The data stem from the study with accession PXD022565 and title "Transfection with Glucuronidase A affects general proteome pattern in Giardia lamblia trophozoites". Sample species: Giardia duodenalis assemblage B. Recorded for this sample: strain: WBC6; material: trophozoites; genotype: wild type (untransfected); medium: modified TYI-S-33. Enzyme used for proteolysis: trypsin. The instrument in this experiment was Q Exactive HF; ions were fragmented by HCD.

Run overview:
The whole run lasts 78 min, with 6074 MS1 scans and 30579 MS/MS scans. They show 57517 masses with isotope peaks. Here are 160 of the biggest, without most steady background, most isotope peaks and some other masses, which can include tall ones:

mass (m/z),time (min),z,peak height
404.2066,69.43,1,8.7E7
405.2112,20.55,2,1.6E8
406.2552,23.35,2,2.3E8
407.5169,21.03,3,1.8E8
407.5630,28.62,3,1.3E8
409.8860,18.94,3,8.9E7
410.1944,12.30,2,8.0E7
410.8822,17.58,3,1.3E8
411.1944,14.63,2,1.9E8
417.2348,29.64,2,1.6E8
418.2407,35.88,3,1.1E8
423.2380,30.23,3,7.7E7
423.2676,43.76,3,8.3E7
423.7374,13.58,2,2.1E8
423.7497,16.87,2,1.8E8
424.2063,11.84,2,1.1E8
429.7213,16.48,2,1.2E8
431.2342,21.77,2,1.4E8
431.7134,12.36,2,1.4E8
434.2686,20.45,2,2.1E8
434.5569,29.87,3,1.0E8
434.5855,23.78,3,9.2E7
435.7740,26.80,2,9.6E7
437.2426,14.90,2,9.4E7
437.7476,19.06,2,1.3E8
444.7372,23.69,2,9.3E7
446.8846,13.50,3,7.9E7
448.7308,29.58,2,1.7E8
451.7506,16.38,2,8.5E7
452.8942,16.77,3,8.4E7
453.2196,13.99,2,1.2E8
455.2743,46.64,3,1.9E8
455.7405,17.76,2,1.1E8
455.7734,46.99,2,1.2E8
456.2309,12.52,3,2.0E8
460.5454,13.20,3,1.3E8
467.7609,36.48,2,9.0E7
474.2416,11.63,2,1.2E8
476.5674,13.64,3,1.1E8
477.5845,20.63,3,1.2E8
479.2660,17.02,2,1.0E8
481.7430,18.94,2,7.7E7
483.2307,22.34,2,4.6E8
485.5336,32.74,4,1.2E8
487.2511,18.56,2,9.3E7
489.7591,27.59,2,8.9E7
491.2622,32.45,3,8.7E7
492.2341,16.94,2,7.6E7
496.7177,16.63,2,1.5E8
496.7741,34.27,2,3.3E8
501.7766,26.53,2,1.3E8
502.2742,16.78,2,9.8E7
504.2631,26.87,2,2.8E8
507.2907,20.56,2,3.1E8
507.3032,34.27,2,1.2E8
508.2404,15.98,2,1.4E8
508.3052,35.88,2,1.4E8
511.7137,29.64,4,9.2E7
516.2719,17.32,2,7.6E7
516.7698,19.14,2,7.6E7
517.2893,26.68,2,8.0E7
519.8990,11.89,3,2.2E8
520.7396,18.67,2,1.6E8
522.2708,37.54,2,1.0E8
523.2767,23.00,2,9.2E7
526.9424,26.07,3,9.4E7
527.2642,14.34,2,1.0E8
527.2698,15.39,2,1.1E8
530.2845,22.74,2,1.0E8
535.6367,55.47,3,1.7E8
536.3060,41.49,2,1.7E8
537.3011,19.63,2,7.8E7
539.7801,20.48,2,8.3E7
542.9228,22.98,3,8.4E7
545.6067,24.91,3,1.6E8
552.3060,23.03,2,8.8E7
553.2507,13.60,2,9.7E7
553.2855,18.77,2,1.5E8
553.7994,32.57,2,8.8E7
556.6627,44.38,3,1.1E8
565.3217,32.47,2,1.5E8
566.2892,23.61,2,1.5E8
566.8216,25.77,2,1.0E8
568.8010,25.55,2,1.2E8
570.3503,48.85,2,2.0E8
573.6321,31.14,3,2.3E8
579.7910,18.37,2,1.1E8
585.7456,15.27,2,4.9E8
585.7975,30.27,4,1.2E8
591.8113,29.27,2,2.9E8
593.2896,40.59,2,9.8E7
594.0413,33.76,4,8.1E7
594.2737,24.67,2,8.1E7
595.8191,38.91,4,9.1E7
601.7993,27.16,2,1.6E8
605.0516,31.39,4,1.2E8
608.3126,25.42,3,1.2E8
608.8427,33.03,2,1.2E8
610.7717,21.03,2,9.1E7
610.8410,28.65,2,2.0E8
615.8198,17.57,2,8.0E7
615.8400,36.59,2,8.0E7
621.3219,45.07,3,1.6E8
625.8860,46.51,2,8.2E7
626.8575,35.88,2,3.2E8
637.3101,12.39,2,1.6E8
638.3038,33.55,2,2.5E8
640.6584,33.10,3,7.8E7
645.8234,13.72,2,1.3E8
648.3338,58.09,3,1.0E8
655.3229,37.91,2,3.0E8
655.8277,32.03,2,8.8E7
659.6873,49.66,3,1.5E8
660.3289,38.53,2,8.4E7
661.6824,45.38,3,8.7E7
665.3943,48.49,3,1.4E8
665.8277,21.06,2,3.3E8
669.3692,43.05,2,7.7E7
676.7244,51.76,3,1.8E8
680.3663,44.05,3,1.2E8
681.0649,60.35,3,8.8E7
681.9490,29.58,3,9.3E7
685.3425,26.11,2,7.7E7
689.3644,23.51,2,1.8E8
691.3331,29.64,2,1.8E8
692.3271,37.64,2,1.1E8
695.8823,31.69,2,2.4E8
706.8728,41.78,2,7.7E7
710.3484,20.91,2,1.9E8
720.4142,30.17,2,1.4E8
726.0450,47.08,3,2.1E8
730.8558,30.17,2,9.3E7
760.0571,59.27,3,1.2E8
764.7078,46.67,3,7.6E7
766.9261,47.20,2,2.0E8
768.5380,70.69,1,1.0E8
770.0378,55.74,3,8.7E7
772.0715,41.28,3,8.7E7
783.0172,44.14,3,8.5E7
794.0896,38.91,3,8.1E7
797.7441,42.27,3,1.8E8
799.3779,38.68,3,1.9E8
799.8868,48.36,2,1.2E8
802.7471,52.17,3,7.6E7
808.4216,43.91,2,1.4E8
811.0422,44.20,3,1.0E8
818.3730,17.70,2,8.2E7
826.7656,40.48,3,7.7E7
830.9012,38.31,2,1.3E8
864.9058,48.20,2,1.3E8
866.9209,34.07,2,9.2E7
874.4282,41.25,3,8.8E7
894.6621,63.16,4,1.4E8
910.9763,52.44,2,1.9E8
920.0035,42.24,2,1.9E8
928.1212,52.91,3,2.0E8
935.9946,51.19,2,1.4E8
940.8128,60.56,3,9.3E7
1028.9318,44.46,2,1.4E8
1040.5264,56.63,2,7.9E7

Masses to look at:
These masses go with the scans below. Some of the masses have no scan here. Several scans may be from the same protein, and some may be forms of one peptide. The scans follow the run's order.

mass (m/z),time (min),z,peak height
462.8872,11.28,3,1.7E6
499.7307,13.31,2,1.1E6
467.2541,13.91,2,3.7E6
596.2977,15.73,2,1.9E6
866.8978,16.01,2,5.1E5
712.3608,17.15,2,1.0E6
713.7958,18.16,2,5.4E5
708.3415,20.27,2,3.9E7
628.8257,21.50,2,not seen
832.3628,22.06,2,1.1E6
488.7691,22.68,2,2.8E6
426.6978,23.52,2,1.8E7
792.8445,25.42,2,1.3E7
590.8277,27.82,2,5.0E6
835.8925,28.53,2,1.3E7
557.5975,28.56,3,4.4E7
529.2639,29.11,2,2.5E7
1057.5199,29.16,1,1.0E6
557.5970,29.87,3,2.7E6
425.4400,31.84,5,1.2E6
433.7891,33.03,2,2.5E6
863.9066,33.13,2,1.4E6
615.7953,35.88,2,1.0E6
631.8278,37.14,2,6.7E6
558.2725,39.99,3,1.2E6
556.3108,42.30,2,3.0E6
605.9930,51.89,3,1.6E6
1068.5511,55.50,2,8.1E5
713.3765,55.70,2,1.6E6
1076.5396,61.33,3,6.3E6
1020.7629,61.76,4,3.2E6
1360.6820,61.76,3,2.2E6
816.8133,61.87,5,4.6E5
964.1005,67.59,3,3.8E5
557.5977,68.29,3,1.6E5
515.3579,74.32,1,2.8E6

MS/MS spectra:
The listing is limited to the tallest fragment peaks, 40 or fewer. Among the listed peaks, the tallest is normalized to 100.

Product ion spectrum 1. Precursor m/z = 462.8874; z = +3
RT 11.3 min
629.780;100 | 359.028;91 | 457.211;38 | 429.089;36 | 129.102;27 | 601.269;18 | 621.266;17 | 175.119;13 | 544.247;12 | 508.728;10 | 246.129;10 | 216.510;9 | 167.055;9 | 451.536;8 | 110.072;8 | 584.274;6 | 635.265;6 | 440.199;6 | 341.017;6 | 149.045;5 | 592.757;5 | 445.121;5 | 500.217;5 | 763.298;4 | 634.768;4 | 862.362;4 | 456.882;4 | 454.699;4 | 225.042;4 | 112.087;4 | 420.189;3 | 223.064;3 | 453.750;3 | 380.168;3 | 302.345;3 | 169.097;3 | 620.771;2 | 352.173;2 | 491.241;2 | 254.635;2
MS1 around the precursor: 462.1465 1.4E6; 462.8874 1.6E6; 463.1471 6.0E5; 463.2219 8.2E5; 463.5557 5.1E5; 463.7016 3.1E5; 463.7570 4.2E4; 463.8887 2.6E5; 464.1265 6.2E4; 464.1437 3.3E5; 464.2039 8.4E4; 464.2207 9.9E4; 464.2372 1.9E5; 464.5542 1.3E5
Suggested sequence: KGNAHVC(cam)EC(cam)RR (firm, 99%)
Identified fragments: imm. H 110.072 | imm. R-17 112.087 | b2-17 169.097 | y1 175.119 | y3^2+ 246.129 | b5^2+ 254.635 | internal-GNAH 380.168 | y10^3+ 420.189 | y6^2+ 440.199 | p-18^3+ 456.882 | p-17^3+ 457.211 | y7-17^2+ 500.217 | y7^2+ 508.728 | y8^2+ 544.247 | y9-17^2+ 592.757 | y9^2+ 601.269 | y10-18^2+ 620.771 | y10-17^2+ 621.266 | y10^2+ 629.780 | y5-17 763.298 | y6-17 862.362

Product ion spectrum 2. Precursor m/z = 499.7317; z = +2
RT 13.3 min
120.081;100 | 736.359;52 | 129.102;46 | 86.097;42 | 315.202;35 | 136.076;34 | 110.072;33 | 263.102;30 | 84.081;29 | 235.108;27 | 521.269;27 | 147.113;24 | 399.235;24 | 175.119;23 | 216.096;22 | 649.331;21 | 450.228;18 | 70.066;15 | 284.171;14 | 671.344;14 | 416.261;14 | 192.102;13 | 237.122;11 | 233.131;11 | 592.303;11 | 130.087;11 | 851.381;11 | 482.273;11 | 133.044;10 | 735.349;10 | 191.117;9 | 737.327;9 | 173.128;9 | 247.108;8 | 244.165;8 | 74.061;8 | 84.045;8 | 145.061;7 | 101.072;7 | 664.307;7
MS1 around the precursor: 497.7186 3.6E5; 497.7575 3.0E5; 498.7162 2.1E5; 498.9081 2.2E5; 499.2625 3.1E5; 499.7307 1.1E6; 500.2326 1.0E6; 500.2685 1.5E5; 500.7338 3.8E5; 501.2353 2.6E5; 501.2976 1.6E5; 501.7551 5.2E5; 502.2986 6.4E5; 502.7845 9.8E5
Suggested sequence: FDSGAASTSR (firm, 99%)
Identified fragments: imm. T 74.061 | imm. F 120.081 | y1 175.119 | internal-SGA 216.096 | a2 235.108 | b2 263.102 | y4 450.228 | y5 521.269 | y6 592.303 | y7 649.331 | y8 736.359 | y9 851.381

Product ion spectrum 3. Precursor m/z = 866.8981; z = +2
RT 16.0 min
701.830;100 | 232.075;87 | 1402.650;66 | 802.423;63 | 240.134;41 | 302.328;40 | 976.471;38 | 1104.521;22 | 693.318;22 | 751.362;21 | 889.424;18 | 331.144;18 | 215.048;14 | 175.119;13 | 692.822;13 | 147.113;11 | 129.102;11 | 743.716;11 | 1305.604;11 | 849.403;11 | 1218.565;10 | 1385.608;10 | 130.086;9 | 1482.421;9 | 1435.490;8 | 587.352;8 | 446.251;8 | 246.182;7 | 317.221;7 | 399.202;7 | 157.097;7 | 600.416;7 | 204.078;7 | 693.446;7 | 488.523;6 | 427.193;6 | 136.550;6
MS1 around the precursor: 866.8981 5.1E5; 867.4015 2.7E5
Suggested sequence: AC(cam)VPSNGASGGNTNEAVK (firm, 99%)
Identified fragments: y1-18 129.102 | y1-17 130.086 | y1 147.113 | a2 204.078 | b2 232.075 | y2 246.182 | y3 317.221 | b3 331.144 | internal-PSNGA 427.193 | y15-18^2+ 692.822 | y15-17^2+ 693.318 | y15^2+ 701.830 | y16^2+ 751.362 | y9 889.424 | y10 976.471 | y12 1104.521 | y13 1218.565 | y14 1305.604 | y15-17 1385.608 | y15 1402.650

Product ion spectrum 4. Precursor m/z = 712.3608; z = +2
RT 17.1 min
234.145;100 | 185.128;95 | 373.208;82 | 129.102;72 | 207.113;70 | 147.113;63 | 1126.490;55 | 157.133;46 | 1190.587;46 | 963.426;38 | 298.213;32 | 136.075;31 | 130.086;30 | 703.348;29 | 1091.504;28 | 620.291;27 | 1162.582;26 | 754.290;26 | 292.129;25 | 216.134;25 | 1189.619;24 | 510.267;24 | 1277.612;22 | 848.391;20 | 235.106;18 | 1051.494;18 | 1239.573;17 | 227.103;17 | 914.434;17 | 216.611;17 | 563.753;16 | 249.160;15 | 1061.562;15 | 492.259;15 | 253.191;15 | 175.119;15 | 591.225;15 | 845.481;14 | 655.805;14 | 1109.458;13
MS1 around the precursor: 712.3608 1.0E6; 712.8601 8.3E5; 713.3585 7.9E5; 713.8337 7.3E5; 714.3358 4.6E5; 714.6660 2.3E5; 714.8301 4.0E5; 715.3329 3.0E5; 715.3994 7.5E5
Suggested sequence: SFGATDRPASTVSK (firm, 99%)
Identified fragments: y1-18 129.102 | y1-17 130.086 | y1 147.113 | a2 207.113 | y2-18 216.134 | y2 234.145 | b2 235.106 | b3 292.129 | p-18^2+ 703.348 | y8 845.481 | y10 1061.562 | b11 1091.504 | a12 1162.582 | y12 1189.619 | b12 1190.587 | b13 1277.612
Likely also present: LAIYDSNHHPEK, 2+, precursor 712.35. Ions: b2 185.128 | b3 298.213 | y3 373.208 | y4 510.267 | b8 914.434 | y8 963.426 | b9 1051.494 | y9 1126.490 | y10 1239.573

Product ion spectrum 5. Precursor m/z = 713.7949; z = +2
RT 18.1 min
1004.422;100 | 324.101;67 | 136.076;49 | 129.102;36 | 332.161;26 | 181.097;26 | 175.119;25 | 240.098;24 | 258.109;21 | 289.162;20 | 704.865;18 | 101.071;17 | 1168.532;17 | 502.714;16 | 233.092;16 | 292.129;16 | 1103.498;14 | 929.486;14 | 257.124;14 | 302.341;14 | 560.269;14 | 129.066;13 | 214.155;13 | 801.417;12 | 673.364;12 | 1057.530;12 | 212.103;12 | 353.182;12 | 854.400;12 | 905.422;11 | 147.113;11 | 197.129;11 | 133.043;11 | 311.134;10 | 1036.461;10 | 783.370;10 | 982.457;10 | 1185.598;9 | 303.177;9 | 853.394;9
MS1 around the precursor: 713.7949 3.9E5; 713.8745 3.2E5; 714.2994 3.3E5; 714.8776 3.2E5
Suggested sequence: YC(cam)VPNQC(cam)TDNR (good, 90%)
Identified fragments: imm. Q 101.071 | imm. C(cam) 133.043 | imm. Y 136.076 | y1 175.119 | y2 289.162 | b2 324.101 | y8^2+ 502.714 | y8 1004.422 | y9 1103.498
Likely also present: QLQQQQLEQQR, 2+, precursor 713.87. Ions: y2 303.177 | y5 673.364 | y6 801.417 | y7 929.486 | y9 1185.598

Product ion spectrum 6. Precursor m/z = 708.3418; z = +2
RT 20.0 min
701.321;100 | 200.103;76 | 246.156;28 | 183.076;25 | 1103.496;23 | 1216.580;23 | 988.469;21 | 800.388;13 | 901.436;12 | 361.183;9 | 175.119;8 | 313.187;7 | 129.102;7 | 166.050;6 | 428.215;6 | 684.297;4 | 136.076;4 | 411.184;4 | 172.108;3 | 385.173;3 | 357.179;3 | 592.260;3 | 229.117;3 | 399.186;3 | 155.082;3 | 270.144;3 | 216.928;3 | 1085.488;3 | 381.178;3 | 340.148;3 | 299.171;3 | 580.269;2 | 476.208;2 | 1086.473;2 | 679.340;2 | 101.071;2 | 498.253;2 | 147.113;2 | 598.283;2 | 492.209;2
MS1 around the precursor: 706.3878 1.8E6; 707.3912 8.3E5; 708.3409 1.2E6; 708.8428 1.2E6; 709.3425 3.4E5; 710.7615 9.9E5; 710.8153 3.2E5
Suggested sequence: AQLDSTVPQDDAR (firm, 99%)
Identified fragments: imm. Q 101.071 | a2 172.108 | y1 175.119 | b2-17 183.076 | b2 200.103 | internal-LD 229.117 | y2 246.156 | b3 313.187 | internal-QLD 357.179 | y3 361.183 | b4-17 411.184 | b4 428.215 | y4 476.208 | b6-18 598.283 | y6-17 684.297 | y6 701.321 | y7 800.388 | y8 901.436 | y9 988.469 | y10-18 1085.488 | y10-17 1086.473 | y10 1103.496 | y11 1216.580

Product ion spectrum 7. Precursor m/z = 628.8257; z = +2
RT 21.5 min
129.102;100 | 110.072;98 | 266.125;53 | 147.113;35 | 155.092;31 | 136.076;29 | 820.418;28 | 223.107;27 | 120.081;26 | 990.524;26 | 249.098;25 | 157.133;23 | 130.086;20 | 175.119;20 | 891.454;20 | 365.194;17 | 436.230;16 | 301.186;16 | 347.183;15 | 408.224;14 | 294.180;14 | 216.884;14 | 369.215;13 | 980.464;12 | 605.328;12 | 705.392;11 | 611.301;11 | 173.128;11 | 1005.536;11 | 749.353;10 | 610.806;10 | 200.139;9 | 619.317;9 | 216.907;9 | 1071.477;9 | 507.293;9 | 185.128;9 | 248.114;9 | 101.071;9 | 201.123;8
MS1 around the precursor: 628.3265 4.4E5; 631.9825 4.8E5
Suggested sequence: HQVAPSEVNFK selected as M+1 (firm, 99%)
Identified fragments: imm. Q 101.071 | imm. H 110.072 | imm. F 120.081 | y1-18 129.102 | y1-17 130.086 | y1 147.113 | b2-18 248.114 | b2-17 249.098 | b2 266.125 | y2 294.180 | b3-18 347.183 | b3 365.194 | y3 408.224 | b4 436.230 | y4 507.293 | p-18^2+ 619.317 | b7 749.353 | y7 820.418 | y8 891.454 | y9 990.524

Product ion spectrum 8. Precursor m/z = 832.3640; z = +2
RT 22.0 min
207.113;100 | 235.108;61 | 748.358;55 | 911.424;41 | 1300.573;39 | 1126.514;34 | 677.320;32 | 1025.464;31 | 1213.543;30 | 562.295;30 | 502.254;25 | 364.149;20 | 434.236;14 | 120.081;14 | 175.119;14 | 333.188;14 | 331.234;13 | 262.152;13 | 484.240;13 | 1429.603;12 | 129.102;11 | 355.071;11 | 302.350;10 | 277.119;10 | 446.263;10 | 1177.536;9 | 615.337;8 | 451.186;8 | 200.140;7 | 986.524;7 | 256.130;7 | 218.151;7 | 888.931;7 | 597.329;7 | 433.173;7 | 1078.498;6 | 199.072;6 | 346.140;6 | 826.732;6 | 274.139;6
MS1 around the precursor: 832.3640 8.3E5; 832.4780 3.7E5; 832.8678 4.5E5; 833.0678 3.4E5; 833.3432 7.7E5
Suggested sequence: SFESSTNYADQTASR (firm, 99%)
Identified fragments: imm. F 120.081 | y1 175.119 | a2 207.113 | b2 235.108 | y2 262.152 | internal-FE 277.119 | y3 333.188 | b3-18 346.140 | b3 364.149 | b4-18 433.173 | y4 434.236 | b4 451.186 | y5 562.295 | y6 677.320 | y7 748.358 | y8 911.424 | y9 1025.464 | y10 1126.514 | y11 1213.543 | y12 1300.573

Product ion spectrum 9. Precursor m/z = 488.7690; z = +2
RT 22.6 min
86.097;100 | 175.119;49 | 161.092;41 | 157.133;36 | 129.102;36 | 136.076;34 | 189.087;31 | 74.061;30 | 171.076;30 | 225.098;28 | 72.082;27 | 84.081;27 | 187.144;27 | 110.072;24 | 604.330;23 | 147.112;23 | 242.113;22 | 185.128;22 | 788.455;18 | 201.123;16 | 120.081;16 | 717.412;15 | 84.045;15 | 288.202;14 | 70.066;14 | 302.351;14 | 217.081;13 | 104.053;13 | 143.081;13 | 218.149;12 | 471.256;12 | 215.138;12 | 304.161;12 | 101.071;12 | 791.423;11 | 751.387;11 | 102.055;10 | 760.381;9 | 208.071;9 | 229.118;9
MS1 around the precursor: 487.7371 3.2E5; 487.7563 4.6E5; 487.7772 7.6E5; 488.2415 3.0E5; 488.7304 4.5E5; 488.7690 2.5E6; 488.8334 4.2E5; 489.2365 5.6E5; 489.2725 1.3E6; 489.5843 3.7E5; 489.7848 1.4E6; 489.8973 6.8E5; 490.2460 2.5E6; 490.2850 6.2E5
Suggested sequence: TSALSDAIAK (firm, 99%)
Identified fragments: a1 74.061 | imm. K-17 84.081 | imm. L/I 86.097 | y1-18 129.102 | y1 147.112 | internal-AL-28 157.133 | a2 161.092 | b2-18 171.076 | internal-AL 185.128 | b2 189.087 | y2-17 201.123 | y2 218.149 | b3-18 242.113 | y6 604.330 | y7 717.412 | y8 788.455

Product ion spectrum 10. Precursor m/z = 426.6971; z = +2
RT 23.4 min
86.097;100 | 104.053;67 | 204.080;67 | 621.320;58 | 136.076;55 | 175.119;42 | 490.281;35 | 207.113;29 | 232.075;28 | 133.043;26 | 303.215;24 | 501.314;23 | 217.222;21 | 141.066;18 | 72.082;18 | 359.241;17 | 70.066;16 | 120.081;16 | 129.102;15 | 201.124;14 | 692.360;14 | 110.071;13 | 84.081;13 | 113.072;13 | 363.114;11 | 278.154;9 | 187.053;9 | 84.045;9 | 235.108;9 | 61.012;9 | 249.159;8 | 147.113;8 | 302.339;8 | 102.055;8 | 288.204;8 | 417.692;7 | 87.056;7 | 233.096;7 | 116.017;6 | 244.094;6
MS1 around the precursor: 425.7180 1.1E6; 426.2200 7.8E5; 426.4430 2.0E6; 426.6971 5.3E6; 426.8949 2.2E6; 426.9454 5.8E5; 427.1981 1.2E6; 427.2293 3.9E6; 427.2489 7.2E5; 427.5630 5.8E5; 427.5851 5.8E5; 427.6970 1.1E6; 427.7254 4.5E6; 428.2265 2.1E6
Suggested sequence: C(cam)AMMAIR (firm, 99%)
Identified fragments: imm. L/I 86.097 | imm. M 104.053 | a1 133.043 | y1 175.119 | a2 204.080 | b2 232.075 | y2 288.204 | y3 359.241 | b3 363.114 | p-18^2+ 417.692 | y4 490.281 | y5 621.320 | y6 692.360

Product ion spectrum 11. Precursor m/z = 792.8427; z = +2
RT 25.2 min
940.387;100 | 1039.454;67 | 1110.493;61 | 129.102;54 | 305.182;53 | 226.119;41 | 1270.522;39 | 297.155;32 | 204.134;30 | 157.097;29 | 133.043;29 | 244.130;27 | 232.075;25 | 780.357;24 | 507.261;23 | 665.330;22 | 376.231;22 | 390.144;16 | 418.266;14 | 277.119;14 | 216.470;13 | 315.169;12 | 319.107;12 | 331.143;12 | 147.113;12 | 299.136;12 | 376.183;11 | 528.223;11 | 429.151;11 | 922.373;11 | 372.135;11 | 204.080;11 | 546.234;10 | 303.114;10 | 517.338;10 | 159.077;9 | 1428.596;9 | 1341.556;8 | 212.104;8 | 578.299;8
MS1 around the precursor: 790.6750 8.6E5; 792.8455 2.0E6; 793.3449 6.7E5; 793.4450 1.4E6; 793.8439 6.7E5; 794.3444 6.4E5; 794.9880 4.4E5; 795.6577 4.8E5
Suggested sequence: GVSAC(cam)AVC(cam)DSAMATGK (firm, 99%)
Identified fragments: a2 129.102 | imm. C(cam) 133.043 | y1 147.113 | b2 157.097 | internal-SA 159.077 | internal-AC(cam)-28 204.080 | y2 204.134 | b3-18 226.119 | internal-AC(cam) 232.075 | b3 244.130 | b4-18 297.155 | internal-AC(cam)A 303.114 | y3 305.182 | b4 315.169 | internal-SAC(cam) 319.107 | internal-C(cam)AV 331.143 | internal-SAC(cam)A 390.144 | y5 507.261 | b6-18 528.223 | b6 546.234 | y6 578.299 | y7 665.330 | y8 780.357 | y9-18 922.373 | y9 940.387 | y10 1039.454 | y11 1110.493 | y12 1270.522 | y13 1341.556 | y14 1428.596

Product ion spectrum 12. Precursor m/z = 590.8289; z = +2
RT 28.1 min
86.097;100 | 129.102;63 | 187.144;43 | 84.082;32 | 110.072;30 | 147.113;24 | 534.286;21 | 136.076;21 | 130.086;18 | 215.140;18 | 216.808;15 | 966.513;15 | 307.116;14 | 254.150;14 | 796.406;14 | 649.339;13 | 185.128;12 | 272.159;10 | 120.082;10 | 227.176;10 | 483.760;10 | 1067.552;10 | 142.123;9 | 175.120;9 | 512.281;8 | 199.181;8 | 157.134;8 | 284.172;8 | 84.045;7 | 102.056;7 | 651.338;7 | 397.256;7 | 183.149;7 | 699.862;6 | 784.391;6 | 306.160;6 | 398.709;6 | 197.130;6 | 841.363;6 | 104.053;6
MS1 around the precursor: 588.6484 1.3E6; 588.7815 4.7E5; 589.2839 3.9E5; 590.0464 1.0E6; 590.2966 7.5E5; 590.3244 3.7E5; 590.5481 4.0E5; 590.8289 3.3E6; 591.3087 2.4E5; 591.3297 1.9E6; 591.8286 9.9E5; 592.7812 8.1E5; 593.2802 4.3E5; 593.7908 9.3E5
Suggested sequence: ITGLFHDLHK (firm, 99%)
Identified fragments: imm. K-17 84.082 | imm. L/I 86.097 | imm. H 110.072 | imm. F 120.082 | y1-18 129.102 | y1-17 130.086 | y1 147.113 | a2 187.144 | b2-18 197.130 | b2 215.140 | b3-18 254.150 | b3 272.159 | y2 284.172 | y3 397.256 | y6^2+ 398.709 | y8^2+ 483.760 | y4 512.281 | y9^2+ 534.286 | y5 649.339 | b7 784.391 | y6 796.406 | y8 966.513 | y9 1067.552

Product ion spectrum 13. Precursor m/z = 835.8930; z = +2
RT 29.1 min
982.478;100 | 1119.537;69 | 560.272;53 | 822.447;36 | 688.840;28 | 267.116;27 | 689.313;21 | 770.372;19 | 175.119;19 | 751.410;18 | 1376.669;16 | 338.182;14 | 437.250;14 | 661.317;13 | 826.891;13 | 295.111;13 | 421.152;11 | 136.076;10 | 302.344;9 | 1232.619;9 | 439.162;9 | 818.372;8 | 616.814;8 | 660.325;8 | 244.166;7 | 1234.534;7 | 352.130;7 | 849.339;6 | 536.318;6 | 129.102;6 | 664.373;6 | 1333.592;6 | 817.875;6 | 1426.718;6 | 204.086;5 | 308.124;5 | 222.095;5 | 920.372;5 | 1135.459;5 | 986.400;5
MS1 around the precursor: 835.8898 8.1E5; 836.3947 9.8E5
Suggested sequence: MYGSLHC(cam)ASQVVYR (firm, 99%)
Identified fragments: imm. Y 136.076 | y1 175.119 | a2 267.116 | b2 295.111 | internal-YGS 308.124 | y2 338.182 | b3 352.130 | b4-18 421.152 | y3 437.250 | b4 439.162 | y4 536.318 | y9^2+ 560.272 | y10^2+ 616.814 | y11^2+ 660.325 | y5 664.373 | y12^2+ 688.840 | b6 689.313 | y6 751.410 | y13^2+ 770.372 | y7 822.447 | p-18^2+ 826.891 | b7 849.339 | b8 920.372 | y8 982.478 | y9 1119.537 | b10 1135.459 | y10 1232.619 | b11 1234.534 | b12 1333.592 | y12 1376.669

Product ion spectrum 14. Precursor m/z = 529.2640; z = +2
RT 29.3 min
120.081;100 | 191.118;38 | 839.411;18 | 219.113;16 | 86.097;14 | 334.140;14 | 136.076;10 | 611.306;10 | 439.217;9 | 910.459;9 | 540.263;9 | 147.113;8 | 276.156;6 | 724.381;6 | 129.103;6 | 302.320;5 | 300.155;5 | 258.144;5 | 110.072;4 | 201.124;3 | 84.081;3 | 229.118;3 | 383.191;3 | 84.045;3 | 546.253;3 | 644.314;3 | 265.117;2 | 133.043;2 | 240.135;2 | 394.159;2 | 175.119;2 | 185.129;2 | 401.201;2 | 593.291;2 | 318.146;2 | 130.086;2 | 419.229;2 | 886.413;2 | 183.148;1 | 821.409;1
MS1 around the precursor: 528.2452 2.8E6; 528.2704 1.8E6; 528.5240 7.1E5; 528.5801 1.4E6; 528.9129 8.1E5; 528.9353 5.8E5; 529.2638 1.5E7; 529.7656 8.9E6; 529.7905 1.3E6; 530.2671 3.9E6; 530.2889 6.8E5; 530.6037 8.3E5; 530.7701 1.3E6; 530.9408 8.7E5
Suggested sequence: FADLATYEK (firm, 99%)
Identified fragments: imm. E-18 84.045 | imm. K-17 84.081 | imm. L/I 86.097 | imm. F 120.081 | y1-18 129.103 | y1-17 130.086 | imm. Y 136.076 | y1 147.113 | internal-LA 185.129 | a2 191.118 | internal-DL-28 201.124 | b2 219.113 | internal-DL 229.118 | y2-18 258.144 | internal-TY 265.117 | y2 276.156 | internal-ADL 300.155 | b3 334.140 | internal-TYE 394.159 | internal-DLAT 401.201 | y3 439.217 | y4 540.263 | y5-18 593.291 | y5 611.306 | y6 724.381 | y7-18 821.409 | y7 839.411 | y8 910.459

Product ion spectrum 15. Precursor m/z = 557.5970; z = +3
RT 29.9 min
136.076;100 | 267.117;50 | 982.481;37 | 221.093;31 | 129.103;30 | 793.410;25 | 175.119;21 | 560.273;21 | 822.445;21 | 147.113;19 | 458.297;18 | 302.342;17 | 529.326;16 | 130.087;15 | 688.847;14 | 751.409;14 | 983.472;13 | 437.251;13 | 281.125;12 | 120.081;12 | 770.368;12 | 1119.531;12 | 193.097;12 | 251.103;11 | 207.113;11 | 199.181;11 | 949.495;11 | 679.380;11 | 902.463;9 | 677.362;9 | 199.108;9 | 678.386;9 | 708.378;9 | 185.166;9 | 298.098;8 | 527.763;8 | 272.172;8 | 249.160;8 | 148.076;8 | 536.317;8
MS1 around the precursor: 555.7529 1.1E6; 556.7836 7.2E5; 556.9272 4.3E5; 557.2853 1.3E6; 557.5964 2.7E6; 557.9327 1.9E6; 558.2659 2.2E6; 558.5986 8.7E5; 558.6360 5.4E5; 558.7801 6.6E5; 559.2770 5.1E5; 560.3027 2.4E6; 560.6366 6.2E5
The same neutral mass as scan 13, at another charge. Recurring here: that scan's y4, y6, y7, y8, y9, y9^2+, y12^2+ and y13^2+.
Suggested sequence: MYGSLHC(cam)ASQVVYR (firm, 99%)
Identified fragments: imm. Y 136.076 | y1 175.119 | internal-YG-28 193.097 | internal-YG 221.093 | a2 267.117 | internal-HC(cam) 298.098 | y3 437.251 | y4 536.317 | y9^2+ 560.273 | y12^2+ 688.847 | y6 751.409 | y13^2+ 770.368 | y7 822.445 | y8 982.481 | y9 1119.531

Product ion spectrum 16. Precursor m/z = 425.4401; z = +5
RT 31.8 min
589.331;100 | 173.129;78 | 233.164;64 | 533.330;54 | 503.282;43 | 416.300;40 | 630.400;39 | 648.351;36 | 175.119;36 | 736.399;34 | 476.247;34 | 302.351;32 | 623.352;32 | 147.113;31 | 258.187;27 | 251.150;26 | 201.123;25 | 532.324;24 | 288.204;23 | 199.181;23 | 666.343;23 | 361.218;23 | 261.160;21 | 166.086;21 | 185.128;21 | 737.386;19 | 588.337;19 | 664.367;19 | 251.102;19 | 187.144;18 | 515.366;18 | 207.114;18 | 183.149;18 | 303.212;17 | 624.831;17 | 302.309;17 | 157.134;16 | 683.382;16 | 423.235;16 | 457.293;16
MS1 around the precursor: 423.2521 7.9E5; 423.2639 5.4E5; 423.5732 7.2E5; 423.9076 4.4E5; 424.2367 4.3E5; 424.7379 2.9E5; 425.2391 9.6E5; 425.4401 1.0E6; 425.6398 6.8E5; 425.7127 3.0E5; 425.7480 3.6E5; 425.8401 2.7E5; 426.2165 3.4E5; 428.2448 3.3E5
Suggested sequence: IPPTLSKDHLTGTMDVIRK selected as M+1 (fair, 75%)
Identified fragments: y1 147.113 | a2 183.149 | y4^2+ 258.187 | y2 303.212 | y3 416.300 | y7-17^2+ 423.235 | y4 515.366 | y5 630.400

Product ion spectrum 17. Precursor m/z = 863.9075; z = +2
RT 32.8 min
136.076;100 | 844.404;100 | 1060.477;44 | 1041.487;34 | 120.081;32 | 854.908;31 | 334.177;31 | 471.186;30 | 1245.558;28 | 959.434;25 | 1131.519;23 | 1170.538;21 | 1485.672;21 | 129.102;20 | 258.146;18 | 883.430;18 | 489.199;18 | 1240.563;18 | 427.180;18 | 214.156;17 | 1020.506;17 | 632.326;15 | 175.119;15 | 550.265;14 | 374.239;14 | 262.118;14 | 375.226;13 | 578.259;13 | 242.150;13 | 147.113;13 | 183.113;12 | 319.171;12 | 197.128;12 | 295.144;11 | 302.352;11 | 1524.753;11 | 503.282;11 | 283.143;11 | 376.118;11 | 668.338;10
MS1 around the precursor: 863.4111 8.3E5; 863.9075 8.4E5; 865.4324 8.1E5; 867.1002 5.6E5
Suggested sequence: IGYFNATDPDEEVQK selected as M+1 (firm, 99%)
Identified fragments: imm. F 120.081 | y1-18 129.102 | imm. Y 136.076 | y1 147.113 | y2-17 258.146 | internal-FN 262.118 | b3 334.177 | y3 374.239 | y4 503.282 | b5-17 578.259 | y5 632.326 | y7 844.404 | y8 959.434 | y9 1060.477 | y10 1131.519 | y11 1245.558

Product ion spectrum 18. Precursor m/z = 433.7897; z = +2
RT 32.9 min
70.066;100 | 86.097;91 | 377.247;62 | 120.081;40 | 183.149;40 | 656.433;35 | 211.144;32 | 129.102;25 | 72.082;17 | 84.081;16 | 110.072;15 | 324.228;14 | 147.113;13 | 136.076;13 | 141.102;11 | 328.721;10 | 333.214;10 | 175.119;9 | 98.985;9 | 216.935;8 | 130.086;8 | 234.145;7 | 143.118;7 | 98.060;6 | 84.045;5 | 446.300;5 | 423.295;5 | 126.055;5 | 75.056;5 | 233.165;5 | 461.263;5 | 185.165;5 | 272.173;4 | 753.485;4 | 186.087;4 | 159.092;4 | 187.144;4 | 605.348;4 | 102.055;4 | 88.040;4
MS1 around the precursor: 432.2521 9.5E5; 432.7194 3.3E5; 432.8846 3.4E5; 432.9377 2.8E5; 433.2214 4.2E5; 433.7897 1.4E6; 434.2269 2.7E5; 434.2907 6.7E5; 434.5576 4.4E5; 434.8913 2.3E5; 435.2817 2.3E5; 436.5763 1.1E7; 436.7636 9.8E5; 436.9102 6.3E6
Suggested sequence: LPPLIVSK (firm, 99%)
Identified fragments: imm. P 70.066 | imm. V 72.082 | imm. K-17 84.081 | imm. L/I 86.097 | y1-18 129.102 | y1-17 130.086 | y1 147.113 | a2 183.149 | b2 211.144 | y2 234.145 | internal-PLI 324.228 | y6^2+ 328.721 | y3 333.214 | y7^2+ 377.247 | internal-PLIV 423.295 | y4 446.300 | y6 656.433 | y7 753.485

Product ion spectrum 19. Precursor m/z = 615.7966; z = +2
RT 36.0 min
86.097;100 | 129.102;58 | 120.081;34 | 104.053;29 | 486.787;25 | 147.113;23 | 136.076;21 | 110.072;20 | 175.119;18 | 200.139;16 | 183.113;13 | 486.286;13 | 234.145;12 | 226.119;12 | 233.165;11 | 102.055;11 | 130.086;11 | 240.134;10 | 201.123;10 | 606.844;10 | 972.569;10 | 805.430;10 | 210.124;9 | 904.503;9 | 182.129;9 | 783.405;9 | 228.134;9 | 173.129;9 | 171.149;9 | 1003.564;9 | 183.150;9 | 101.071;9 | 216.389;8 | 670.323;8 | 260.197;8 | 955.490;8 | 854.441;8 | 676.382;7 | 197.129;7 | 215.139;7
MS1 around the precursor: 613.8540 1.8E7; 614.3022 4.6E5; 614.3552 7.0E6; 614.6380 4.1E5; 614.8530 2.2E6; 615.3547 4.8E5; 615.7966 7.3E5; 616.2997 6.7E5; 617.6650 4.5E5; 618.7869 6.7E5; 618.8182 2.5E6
Suggested sequence: SGMTALMYAASK (firm, 99%)
Protein: Protein 21.1 (QR46_1039, A0A132NXV0)
Identified fragments: imm. L/I 86.097 | imm. M 104.053 | y1-18 129.102 | y1-17 130.086 | imm. Y 136.076 | y1 147.113 | y2 234.145 | y6 670.323 | y7 783.405 | y8 854.441 | y9 955.490

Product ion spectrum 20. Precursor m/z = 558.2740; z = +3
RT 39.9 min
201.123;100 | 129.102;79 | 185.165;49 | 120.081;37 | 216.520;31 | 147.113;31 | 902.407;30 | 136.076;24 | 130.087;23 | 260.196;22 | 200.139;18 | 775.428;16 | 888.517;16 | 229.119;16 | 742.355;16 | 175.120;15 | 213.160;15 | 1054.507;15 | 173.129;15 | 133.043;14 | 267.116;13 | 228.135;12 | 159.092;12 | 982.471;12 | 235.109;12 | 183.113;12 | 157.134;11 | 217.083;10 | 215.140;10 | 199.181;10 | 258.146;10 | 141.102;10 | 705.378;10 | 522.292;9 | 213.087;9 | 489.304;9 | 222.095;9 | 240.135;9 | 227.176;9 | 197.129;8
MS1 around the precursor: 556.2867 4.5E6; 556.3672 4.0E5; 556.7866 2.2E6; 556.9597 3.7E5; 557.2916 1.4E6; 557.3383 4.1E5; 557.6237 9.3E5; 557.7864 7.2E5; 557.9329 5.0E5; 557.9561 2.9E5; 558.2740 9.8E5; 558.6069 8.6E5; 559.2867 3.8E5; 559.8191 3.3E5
Suggested sequence: DLDFKDFSSETLQK (good, 90%)
Identified fragments: imm. F 120.081 | y1-18 129.102 | y1-17 130.087 | y1 147.113 | a2 201.123 | b2 229.119 | y2-17 258.146 | y4 489.304 | y6 705.378 | y9 1054.507

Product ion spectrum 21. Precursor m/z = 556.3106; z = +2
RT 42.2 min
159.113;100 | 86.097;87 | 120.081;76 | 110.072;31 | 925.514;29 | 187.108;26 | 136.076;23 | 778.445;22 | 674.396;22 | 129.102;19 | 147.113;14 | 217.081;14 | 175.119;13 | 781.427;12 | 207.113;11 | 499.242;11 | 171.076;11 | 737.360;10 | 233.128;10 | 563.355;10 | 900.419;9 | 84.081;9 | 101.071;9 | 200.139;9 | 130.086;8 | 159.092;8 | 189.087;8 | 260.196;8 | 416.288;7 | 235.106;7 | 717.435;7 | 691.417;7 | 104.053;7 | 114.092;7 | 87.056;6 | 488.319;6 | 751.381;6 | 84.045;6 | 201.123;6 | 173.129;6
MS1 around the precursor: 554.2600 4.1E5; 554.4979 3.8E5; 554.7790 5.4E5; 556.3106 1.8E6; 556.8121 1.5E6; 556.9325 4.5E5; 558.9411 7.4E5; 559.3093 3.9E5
Suggested sequence: SVFSQFGVIK (firm, 99%)
Identified fragments: imm. Q-17 84.045 | imm. K-17 84.081 | imm. L/I 86.097 | imm. Q 101.071 | imm. F 120.081 | y1-18 129.102 | y1-17 130.086 | y1 147.113 | a2 159.113 | b2 187.108 | internal-FS-28 207.113 | internal-FS 235.106 | y2 260.196 | y4 416.288 | y5 563.355 | y6 691.417 | y7 778.445 | y8 925.514

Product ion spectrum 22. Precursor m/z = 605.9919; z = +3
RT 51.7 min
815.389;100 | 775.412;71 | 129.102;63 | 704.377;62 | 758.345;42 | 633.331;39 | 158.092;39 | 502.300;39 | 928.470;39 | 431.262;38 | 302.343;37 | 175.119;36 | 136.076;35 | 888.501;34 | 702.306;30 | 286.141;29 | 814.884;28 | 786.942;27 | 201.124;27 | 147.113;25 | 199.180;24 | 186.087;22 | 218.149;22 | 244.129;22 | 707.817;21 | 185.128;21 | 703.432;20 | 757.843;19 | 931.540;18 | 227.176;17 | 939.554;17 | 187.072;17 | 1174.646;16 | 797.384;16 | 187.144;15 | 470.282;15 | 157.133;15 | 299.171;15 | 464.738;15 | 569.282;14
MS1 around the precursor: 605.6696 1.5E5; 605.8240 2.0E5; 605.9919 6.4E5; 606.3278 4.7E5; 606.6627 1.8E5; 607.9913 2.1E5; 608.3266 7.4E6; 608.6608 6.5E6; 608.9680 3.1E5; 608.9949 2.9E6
Suggested sequence: DDKGNTALILAAMAGNLK (firm, 99%)
Identified fragments: y1-18 129.102 | y1 147.113 | internal-AL-28 157.133 | internal-AL 185.128 | internal-LI-28 199.180 | internal-LI 227.176 | internal-DK 244.129 | y4 431.262 | b9^2+ 464.738 | y5 502.300 | y6 633.331 | b7 702.306 | y7 704.377 | y8 775.412 | b8-18 797.384 | b8 815.389 | y9 888.501 | b9 928.470

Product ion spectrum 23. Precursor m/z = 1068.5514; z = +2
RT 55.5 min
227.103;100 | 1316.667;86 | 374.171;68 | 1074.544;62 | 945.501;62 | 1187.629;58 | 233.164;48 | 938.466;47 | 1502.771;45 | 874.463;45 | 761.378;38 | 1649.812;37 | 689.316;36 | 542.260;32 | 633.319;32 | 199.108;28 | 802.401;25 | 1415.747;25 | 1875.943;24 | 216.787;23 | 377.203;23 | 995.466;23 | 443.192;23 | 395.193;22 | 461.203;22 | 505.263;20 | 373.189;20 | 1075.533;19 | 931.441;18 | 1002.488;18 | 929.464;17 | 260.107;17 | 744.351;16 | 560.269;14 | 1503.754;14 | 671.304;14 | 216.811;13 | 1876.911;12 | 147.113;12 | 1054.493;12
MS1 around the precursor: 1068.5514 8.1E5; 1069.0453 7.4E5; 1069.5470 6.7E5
Suggested sequence: FIPEFSVELEALQQQTEK (firm, 99%)
Identified fragments: y1 147.113 | internal-PE-28 199.108 | internal-PE 227.103 | a2 233.164 | internal-PEF 374.171 | y3 377.203 | internal-PEFS 461.203 | y4 505.263 | internal-PEFSV 560.269 | y5 633.319 | internal-PEFSVE 689.316 | y6-17 744.351 | y6 761.378 | y7 874.463 | y16-18^2+ 929.464 | y16^2+ 938.466 | y8 945.501 | y9 1074.544 | y10 1187.629 | y11 1316.667 | y12 1415.747 | y13 1502.771 | y16 1875.943

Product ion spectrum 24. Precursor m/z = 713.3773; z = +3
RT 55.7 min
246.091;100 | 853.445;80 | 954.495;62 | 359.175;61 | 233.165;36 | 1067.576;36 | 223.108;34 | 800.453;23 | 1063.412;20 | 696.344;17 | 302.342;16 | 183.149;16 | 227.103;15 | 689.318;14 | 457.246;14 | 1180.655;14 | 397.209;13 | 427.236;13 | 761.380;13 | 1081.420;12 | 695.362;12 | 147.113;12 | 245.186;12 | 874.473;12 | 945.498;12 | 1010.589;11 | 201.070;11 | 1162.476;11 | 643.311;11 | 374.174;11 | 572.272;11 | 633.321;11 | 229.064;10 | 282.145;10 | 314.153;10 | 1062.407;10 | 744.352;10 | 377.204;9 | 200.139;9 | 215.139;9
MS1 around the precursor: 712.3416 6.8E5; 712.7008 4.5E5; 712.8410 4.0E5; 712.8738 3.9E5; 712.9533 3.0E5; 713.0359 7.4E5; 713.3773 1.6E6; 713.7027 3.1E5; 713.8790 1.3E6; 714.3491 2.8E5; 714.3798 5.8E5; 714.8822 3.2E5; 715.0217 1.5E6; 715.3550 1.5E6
Suggested sequence: FIPEFSVELEALQQQTEK selected as M+2 (good, 90%)
Identified fragments: y1 147.113 | a2 233.165 | y3 377.204 | y5 633.321 | y6-17 744.352 | y6 761.380 | y7 874.473 | y8 945.498

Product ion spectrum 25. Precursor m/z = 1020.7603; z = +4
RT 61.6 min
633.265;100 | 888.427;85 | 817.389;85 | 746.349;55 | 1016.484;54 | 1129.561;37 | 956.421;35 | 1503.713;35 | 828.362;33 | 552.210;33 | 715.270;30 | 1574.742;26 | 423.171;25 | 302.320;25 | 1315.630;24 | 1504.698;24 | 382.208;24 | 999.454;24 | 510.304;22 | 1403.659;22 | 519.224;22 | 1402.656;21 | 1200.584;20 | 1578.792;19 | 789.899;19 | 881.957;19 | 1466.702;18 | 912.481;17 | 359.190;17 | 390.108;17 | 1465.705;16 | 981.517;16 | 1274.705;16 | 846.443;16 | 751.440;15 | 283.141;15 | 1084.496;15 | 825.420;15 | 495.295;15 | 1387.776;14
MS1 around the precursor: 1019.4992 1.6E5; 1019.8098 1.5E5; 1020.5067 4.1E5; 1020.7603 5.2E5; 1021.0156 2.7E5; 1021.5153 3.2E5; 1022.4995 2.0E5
Suggested sequence: C(cam)VYEYIQKPNAVILAVSAANADLATSDALQAAINC(cam)DPK selected as M+2 (tentative, 55%); or C(cam)VYEYIQKPNAVILAVSAAN(deam)ADLATSDALQAAINC(cam)DPK selected as M+1 (tentative, 40%)
Deamidation and a 13C precursor both add about 1 Da.
Identified fragments, assuming the first: internal-PNA 283.141 | y3 359.190 | internal-PNAV 382.208 | internal-NC(cam)D 390.108 | b3 423.171 | internal-PNAVI 495.295 | y4 519.224 | b4 552.210 | y5 633.265 | b5 715.270 | y6 746.349 | b13^2+ 789.899 | y7 817.389 | b6 828.362 | b14^2+ 846.443 | b15^2+ 881.957 | y8 888.427 | b7 956.421 | y9-17 999.454 | y9 1016.484 | b8 1084.496 | y10 1129.561 | y11 1200.584 | y12 1315.630 | y13 1402.656 | y13 isotope 1403.659 | b12 1465.705 | b28-17^2+ 1466.702 | y14 1503.713 | y15 1574.742 | b13 1578.792

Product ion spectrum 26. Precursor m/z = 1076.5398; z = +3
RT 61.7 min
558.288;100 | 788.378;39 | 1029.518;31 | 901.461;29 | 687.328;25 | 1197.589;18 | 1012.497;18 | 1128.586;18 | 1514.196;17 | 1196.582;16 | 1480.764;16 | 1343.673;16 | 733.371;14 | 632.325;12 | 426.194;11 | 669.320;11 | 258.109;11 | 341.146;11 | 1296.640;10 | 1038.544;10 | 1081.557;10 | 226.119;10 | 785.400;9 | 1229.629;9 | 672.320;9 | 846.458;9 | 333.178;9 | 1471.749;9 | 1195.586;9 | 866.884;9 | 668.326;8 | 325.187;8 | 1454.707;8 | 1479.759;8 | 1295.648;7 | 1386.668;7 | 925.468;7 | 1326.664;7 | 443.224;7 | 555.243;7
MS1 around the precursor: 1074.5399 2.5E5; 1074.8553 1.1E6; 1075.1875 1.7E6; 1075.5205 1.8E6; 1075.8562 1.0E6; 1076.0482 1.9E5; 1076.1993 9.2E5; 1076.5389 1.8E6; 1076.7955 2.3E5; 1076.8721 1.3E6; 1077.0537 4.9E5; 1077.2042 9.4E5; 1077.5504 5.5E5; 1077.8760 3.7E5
Suggested sequence: GVSVEAELGTLGGIEEDVQNTVQLTEPQDAK selected as M+1 (good, 90%)
Identified fragments: b3-18 226.119 | b4-18 325.187 | y3 333.178 | internal-PQD 341.146 | y4-18 443.224 | y5 558.288 | y6-18 669.320 | b7 672.320 | y6 687.328 | b8 785.400 | y7 788.378 | y8 901.461 | b10-18 925.468 | y9-17 1012.497 | y9 1029.518 | b11-18 1038.544 | y10 1128.586 | y11 1229.629 | y12-17 1326.664 | y12 1343.673 | y13-17 1454.707 | y13 1471.749

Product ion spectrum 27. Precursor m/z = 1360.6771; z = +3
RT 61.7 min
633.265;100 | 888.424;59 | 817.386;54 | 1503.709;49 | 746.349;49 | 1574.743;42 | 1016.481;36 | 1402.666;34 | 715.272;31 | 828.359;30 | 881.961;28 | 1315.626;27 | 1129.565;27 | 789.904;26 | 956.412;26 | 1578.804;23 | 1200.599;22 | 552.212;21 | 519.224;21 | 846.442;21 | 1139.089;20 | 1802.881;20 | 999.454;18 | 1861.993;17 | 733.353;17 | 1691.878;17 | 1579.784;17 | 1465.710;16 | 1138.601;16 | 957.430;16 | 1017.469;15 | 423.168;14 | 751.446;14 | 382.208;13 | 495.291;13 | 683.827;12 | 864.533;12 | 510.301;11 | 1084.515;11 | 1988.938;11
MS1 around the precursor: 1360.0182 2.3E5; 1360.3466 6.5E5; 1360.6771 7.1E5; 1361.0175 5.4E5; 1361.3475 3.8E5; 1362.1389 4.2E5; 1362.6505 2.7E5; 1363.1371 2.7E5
Suggested sequence: C(cam)VYEYIQKPNAVILAVSAAN(deam)ADLATSDALQAAINC(cam)DPK selected as M+1 (fair, 65%); or C(cam)VYEYIQKPNAVILAVSAANADLATSDALQAAINC(cam)DPK selected as M+2 (speculative, 25%)
Deamidation and a 13C precursor both add about 1 Da.
Identified fragments, assuming the first: internal-PNAV 382.208 | b3 423.168 | internal-PNAVI 495.291 | y4 519.224 | b4 552.212 | y5 633.265 | b11^2+ 683.827 | b5 715.272 | b12^2+ 733.353 | y6 746.349 | b13^2+ 789.904 | y7 817.386 | b6 828.359 | b14^2+ 846.442 | b15^2+ 881.961 | y8 888.424 | b7 956.412 | y9-17 999.454 | y9 1016.481 | b8 1084.515 | y10 1129.565 | b21^2+ 1139.089 | y11 1200.599 | y12 1315.626 | y13 1402.666 | b12 1465.710 | y14 1503.709 | y15 1574.743 | b13 1578.804 | b14 1691.878 | y17 1802.881 | b16 1861.993 | y19 1988.938

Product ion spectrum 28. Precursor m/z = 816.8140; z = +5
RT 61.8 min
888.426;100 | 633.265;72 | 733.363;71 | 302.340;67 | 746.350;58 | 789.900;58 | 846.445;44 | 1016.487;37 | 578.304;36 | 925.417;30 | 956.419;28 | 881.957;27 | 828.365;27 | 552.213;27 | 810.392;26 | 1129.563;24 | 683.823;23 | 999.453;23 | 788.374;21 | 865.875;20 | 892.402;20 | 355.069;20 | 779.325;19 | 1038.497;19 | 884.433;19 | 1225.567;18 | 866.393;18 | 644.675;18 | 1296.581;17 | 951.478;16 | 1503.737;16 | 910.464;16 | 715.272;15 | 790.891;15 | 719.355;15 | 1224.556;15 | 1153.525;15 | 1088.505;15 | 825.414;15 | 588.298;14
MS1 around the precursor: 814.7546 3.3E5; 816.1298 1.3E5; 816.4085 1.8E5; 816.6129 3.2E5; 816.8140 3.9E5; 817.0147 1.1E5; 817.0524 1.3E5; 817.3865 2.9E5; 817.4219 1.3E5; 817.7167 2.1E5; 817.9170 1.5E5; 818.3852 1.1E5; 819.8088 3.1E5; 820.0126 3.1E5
Suggested sequence: C(cam)VYEYIQKPNAVILAVSAANADLATSDALQAAINC(cam)DPK selected as M+2 (good, 85%)
Identified fragments: b4 552.213 | y5 633.265 | b11^2+ 683.823 | b5 715.272 | b12^2+ 733.363 | y6 746.350 | b13^2+ 789.900 | b6 828.365 | b14^2+ 846.445 | b15^2+ 881.957 | y8 888.426 | b7 956.419 | y9-17 999.453 | y9 1016.487 | y10 1129.563 | y14 1503.737

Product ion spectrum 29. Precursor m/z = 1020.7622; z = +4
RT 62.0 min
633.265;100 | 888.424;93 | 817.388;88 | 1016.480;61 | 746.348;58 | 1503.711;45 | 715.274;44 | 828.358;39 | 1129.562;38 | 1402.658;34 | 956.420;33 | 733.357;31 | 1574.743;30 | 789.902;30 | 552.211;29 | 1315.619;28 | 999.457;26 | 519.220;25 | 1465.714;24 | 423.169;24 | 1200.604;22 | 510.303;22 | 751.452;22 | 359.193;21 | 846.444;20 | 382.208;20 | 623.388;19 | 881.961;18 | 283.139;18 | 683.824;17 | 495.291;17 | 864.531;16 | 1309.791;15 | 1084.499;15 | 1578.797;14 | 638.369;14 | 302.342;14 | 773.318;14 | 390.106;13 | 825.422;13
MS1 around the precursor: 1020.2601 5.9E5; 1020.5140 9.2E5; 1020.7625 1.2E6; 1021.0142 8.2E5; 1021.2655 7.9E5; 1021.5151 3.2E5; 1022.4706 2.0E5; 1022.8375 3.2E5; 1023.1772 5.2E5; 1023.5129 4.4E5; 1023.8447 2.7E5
Suggested sequence: C(cam)VYEYIQKPNAVILAVSAANADLATSDALQAAINC(cam)DPK selected as M+2 (good, 90%); or C(cam)VYEYIQKPNAVILAVSAAN(deam)ADLATSDALQAAINC(cam)DPK selected as M+1 (speculative, 10%)
Deamidation and a 13C precursor both add about 1 Da.
Identified fragments, assuming the first: internal-PNA 283.139 | y3 359.193 | internal-PNAV 382.208 | internal-NC(cam)D 390.106 | b3 423.169 | internal-PNAVI 495.291 | y4 519.220 | b4 552.211 | y5 633.265 | b11^2+ 683.824 | b5 715.274 | b12^2+ 733.357 | y6 746.348 | b13^2+ 789.902 | y7 817.388 | b6 828.358 | b14^2+ 846.444 | b15^2+ 881.961 | y8 888.424 | b7 956.420 | y9-17 999.457 | y9 1016.480 | b8 1084.499 | y10 1129.562 | y11 1200.604 | y12 1315.619 | y13 1402.658 | b12 1465.714 | y14 1503.711 | y15 1574.743 | b13 1578.797

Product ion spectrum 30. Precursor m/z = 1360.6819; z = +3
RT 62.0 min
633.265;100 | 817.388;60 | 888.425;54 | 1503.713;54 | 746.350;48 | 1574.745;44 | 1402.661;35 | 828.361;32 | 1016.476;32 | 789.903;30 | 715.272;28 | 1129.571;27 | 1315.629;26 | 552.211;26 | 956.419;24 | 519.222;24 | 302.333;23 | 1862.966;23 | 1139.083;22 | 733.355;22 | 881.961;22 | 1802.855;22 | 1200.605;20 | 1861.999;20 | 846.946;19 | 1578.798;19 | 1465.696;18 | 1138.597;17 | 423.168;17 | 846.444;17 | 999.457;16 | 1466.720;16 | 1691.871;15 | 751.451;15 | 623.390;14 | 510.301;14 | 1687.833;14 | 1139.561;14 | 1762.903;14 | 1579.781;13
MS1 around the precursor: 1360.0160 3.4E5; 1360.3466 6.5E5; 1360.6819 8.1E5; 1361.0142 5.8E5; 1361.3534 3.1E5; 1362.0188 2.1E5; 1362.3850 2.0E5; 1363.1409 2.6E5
Suggested sequence: C(cam)VYEYIQKPNAVILAVSAANADLATSDALQAAINC(cam)DPK selected as M+2 (good, 95%)
Identified fragments: b3 423.168 | y4 519.222 | b4 552.211 | y5 633.265 | b5 715.272 | b12^2+ 733.355 | y6 746.350 | b13^2+ 789.903 | y7 817.388 | b6 828.361 | b14^2+ 846.444 | b14^2+ isotope 846.946 | b15^2+ 881.961 | y8 888.425 | b7 956.419 | y9-17 999.457 | y9 1016.476 | y10 1129.571 | b21^2+ 1138.597 | y11 1200.605 | y12 1315.629 | y13 1402.661 | b12 1465.696 | b28-17^2+ 1466.720 | y14 1503.713 | y15 1574.745 | b13 1578.798 | y16 1687.833 | b14 1691.871 | b15 1762.903 | y17 1802.855 | b16 1861.999

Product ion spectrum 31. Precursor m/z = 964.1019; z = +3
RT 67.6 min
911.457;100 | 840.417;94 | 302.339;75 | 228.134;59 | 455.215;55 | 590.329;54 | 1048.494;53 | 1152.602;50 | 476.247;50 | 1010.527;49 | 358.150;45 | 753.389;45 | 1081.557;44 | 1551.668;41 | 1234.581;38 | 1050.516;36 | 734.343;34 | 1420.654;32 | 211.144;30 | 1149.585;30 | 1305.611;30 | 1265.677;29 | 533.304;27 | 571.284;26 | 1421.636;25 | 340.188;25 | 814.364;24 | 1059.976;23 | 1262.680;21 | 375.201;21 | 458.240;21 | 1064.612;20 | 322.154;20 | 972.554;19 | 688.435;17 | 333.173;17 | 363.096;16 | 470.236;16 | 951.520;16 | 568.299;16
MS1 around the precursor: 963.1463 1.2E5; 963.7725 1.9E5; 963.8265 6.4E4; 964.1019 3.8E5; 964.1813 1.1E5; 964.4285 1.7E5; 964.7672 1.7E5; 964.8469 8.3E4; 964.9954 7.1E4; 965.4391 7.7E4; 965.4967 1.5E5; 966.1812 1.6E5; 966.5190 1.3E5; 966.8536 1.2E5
Suggested sequence: GNWYSYPLEDIMDAWSNIYTHADK selected as M+1 (good, 90%)
Identified fragments: y3 333.173 | internal-PLE 340.188 | b3 358.150 | y4 470.236 | internal-PLEDI 568.299 | y5 571.284 | y6 734.343 | y9 1048.494 | y18^2+ 1059.976 | y10 1234.581 | y11 1305.611 | y12 1420.654 | y13 1551.668

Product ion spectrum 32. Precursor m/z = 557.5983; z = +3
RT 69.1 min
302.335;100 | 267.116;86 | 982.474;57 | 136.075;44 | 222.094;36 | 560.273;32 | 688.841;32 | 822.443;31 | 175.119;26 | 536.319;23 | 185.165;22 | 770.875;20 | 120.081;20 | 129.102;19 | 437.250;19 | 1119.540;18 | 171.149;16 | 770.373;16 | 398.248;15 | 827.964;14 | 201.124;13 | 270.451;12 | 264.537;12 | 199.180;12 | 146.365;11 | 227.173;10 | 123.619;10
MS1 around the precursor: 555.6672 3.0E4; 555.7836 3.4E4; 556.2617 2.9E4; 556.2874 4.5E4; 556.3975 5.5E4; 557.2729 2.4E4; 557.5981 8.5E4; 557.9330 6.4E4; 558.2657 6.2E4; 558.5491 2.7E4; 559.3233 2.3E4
The same neutral mass as scan 13, at another charge, but 40 min later. The peaks in common include that scan's y3, y4, y7, y8, y9, y9^2+, y12^2+ and y13^2+.
Suggested sequence: MYGSLHC(cam)ASQVVYR (firm, 99%)
Identified fragments: imm. Y 136.075 | y1 175.119 | internal-SL 201.124 | a2 267.116 | y3 437.250 | y4 536.319 | y9^2+ 560.273 | y12^2+ 688.841 | y13^2+ 770.373 | y13^2+ isotope 770.875 | y7 822.443 | y8 982.474 | y9 1119.540

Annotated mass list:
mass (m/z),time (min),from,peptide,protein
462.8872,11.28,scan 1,KGNAHVC(cam)EC(cam)RR,-
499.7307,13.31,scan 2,FDSGAASTSR,-
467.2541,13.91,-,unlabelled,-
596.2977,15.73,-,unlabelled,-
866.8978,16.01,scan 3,AC(cam)VPSNGASGGNTNEAVK,-
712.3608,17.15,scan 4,SFGATDRPASTVSK,-
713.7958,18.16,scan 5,YC(cam)VPNQC(cam)TDNR,-
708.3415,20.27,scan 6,AQLDSTVPQDDAR,-
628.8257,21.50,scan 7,HQVAPSEVNFK selected as M+1,-
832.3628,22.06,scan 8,SFESSTNYADQTASR,-
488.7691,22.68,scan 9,TSALSDAIAK,-
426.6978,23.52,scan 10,C(cam)AMMAIR,-
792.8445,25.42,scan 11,GVSAC(cam)AVC(cam)DSAMATGK,-
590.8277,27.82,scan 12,ITGLFHDLHK,-
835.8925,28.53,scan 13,MYGSLHC(cam)ASQVVYR,-
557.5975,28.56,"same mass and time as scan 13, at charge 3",MYGSLHC(cam)ASQVVYR,-
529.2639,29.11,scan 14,FADLATYEK,-
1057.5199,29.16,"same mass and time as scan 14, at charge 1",FADLATYEK,-
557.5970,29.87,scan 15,MYGSLHC(cam)ASQVVYR,-
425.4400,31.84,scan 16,IPPTLSKDHLTGTMDVIRK selected as M+1 (uncertain),-
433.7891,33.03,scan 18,LPPLIVSK,-
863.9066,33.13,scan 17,IGYFNATDPDEEVQK selected as M+1,-
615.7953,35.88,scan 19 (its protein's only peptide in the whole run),SGMTALMYAASK,Protein 21.1 (A0A132NXV0) (rests on one peptide)
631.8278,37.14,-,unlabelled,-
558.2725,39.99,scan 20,DLDFKDFSSETLQK,-
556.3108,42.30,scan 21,SVFSQFGVIK,-
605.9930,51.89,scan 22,DDKGNTALILAAMAGNLK,-
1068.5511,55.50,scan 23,FIPEFSVELEALQQQTEK,-
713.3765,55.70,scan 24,FIPEFSVELEALQQQTEK selected as M+2,-
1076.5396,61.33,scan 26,GVSVEAELGTLGGIEEDVQNTVQLTEPQDAK selected as M+1,-
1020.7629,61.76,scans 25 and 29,C(cam)VYEYIQKPNAVILAVSAANADLATSDALQAAINC(cam)DPK selected as M+2,-
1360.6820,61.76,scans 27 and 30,C(cam)VYEYIQKPNAVILAVSAANADLATSDALQAAINC(cam)DPK selected as M+2,-
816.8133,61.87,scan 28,C(cam)VYEYIQKPNAVILAVSAANADLATSDALQAAINC(cam)DPK selected as M+2,-
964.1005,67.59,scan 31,GNWYSYPLEDIMDAWSNIYTHADK selected as M+1,-
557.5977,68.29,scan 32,MYGSLHC(cam)ASQVVYR,-
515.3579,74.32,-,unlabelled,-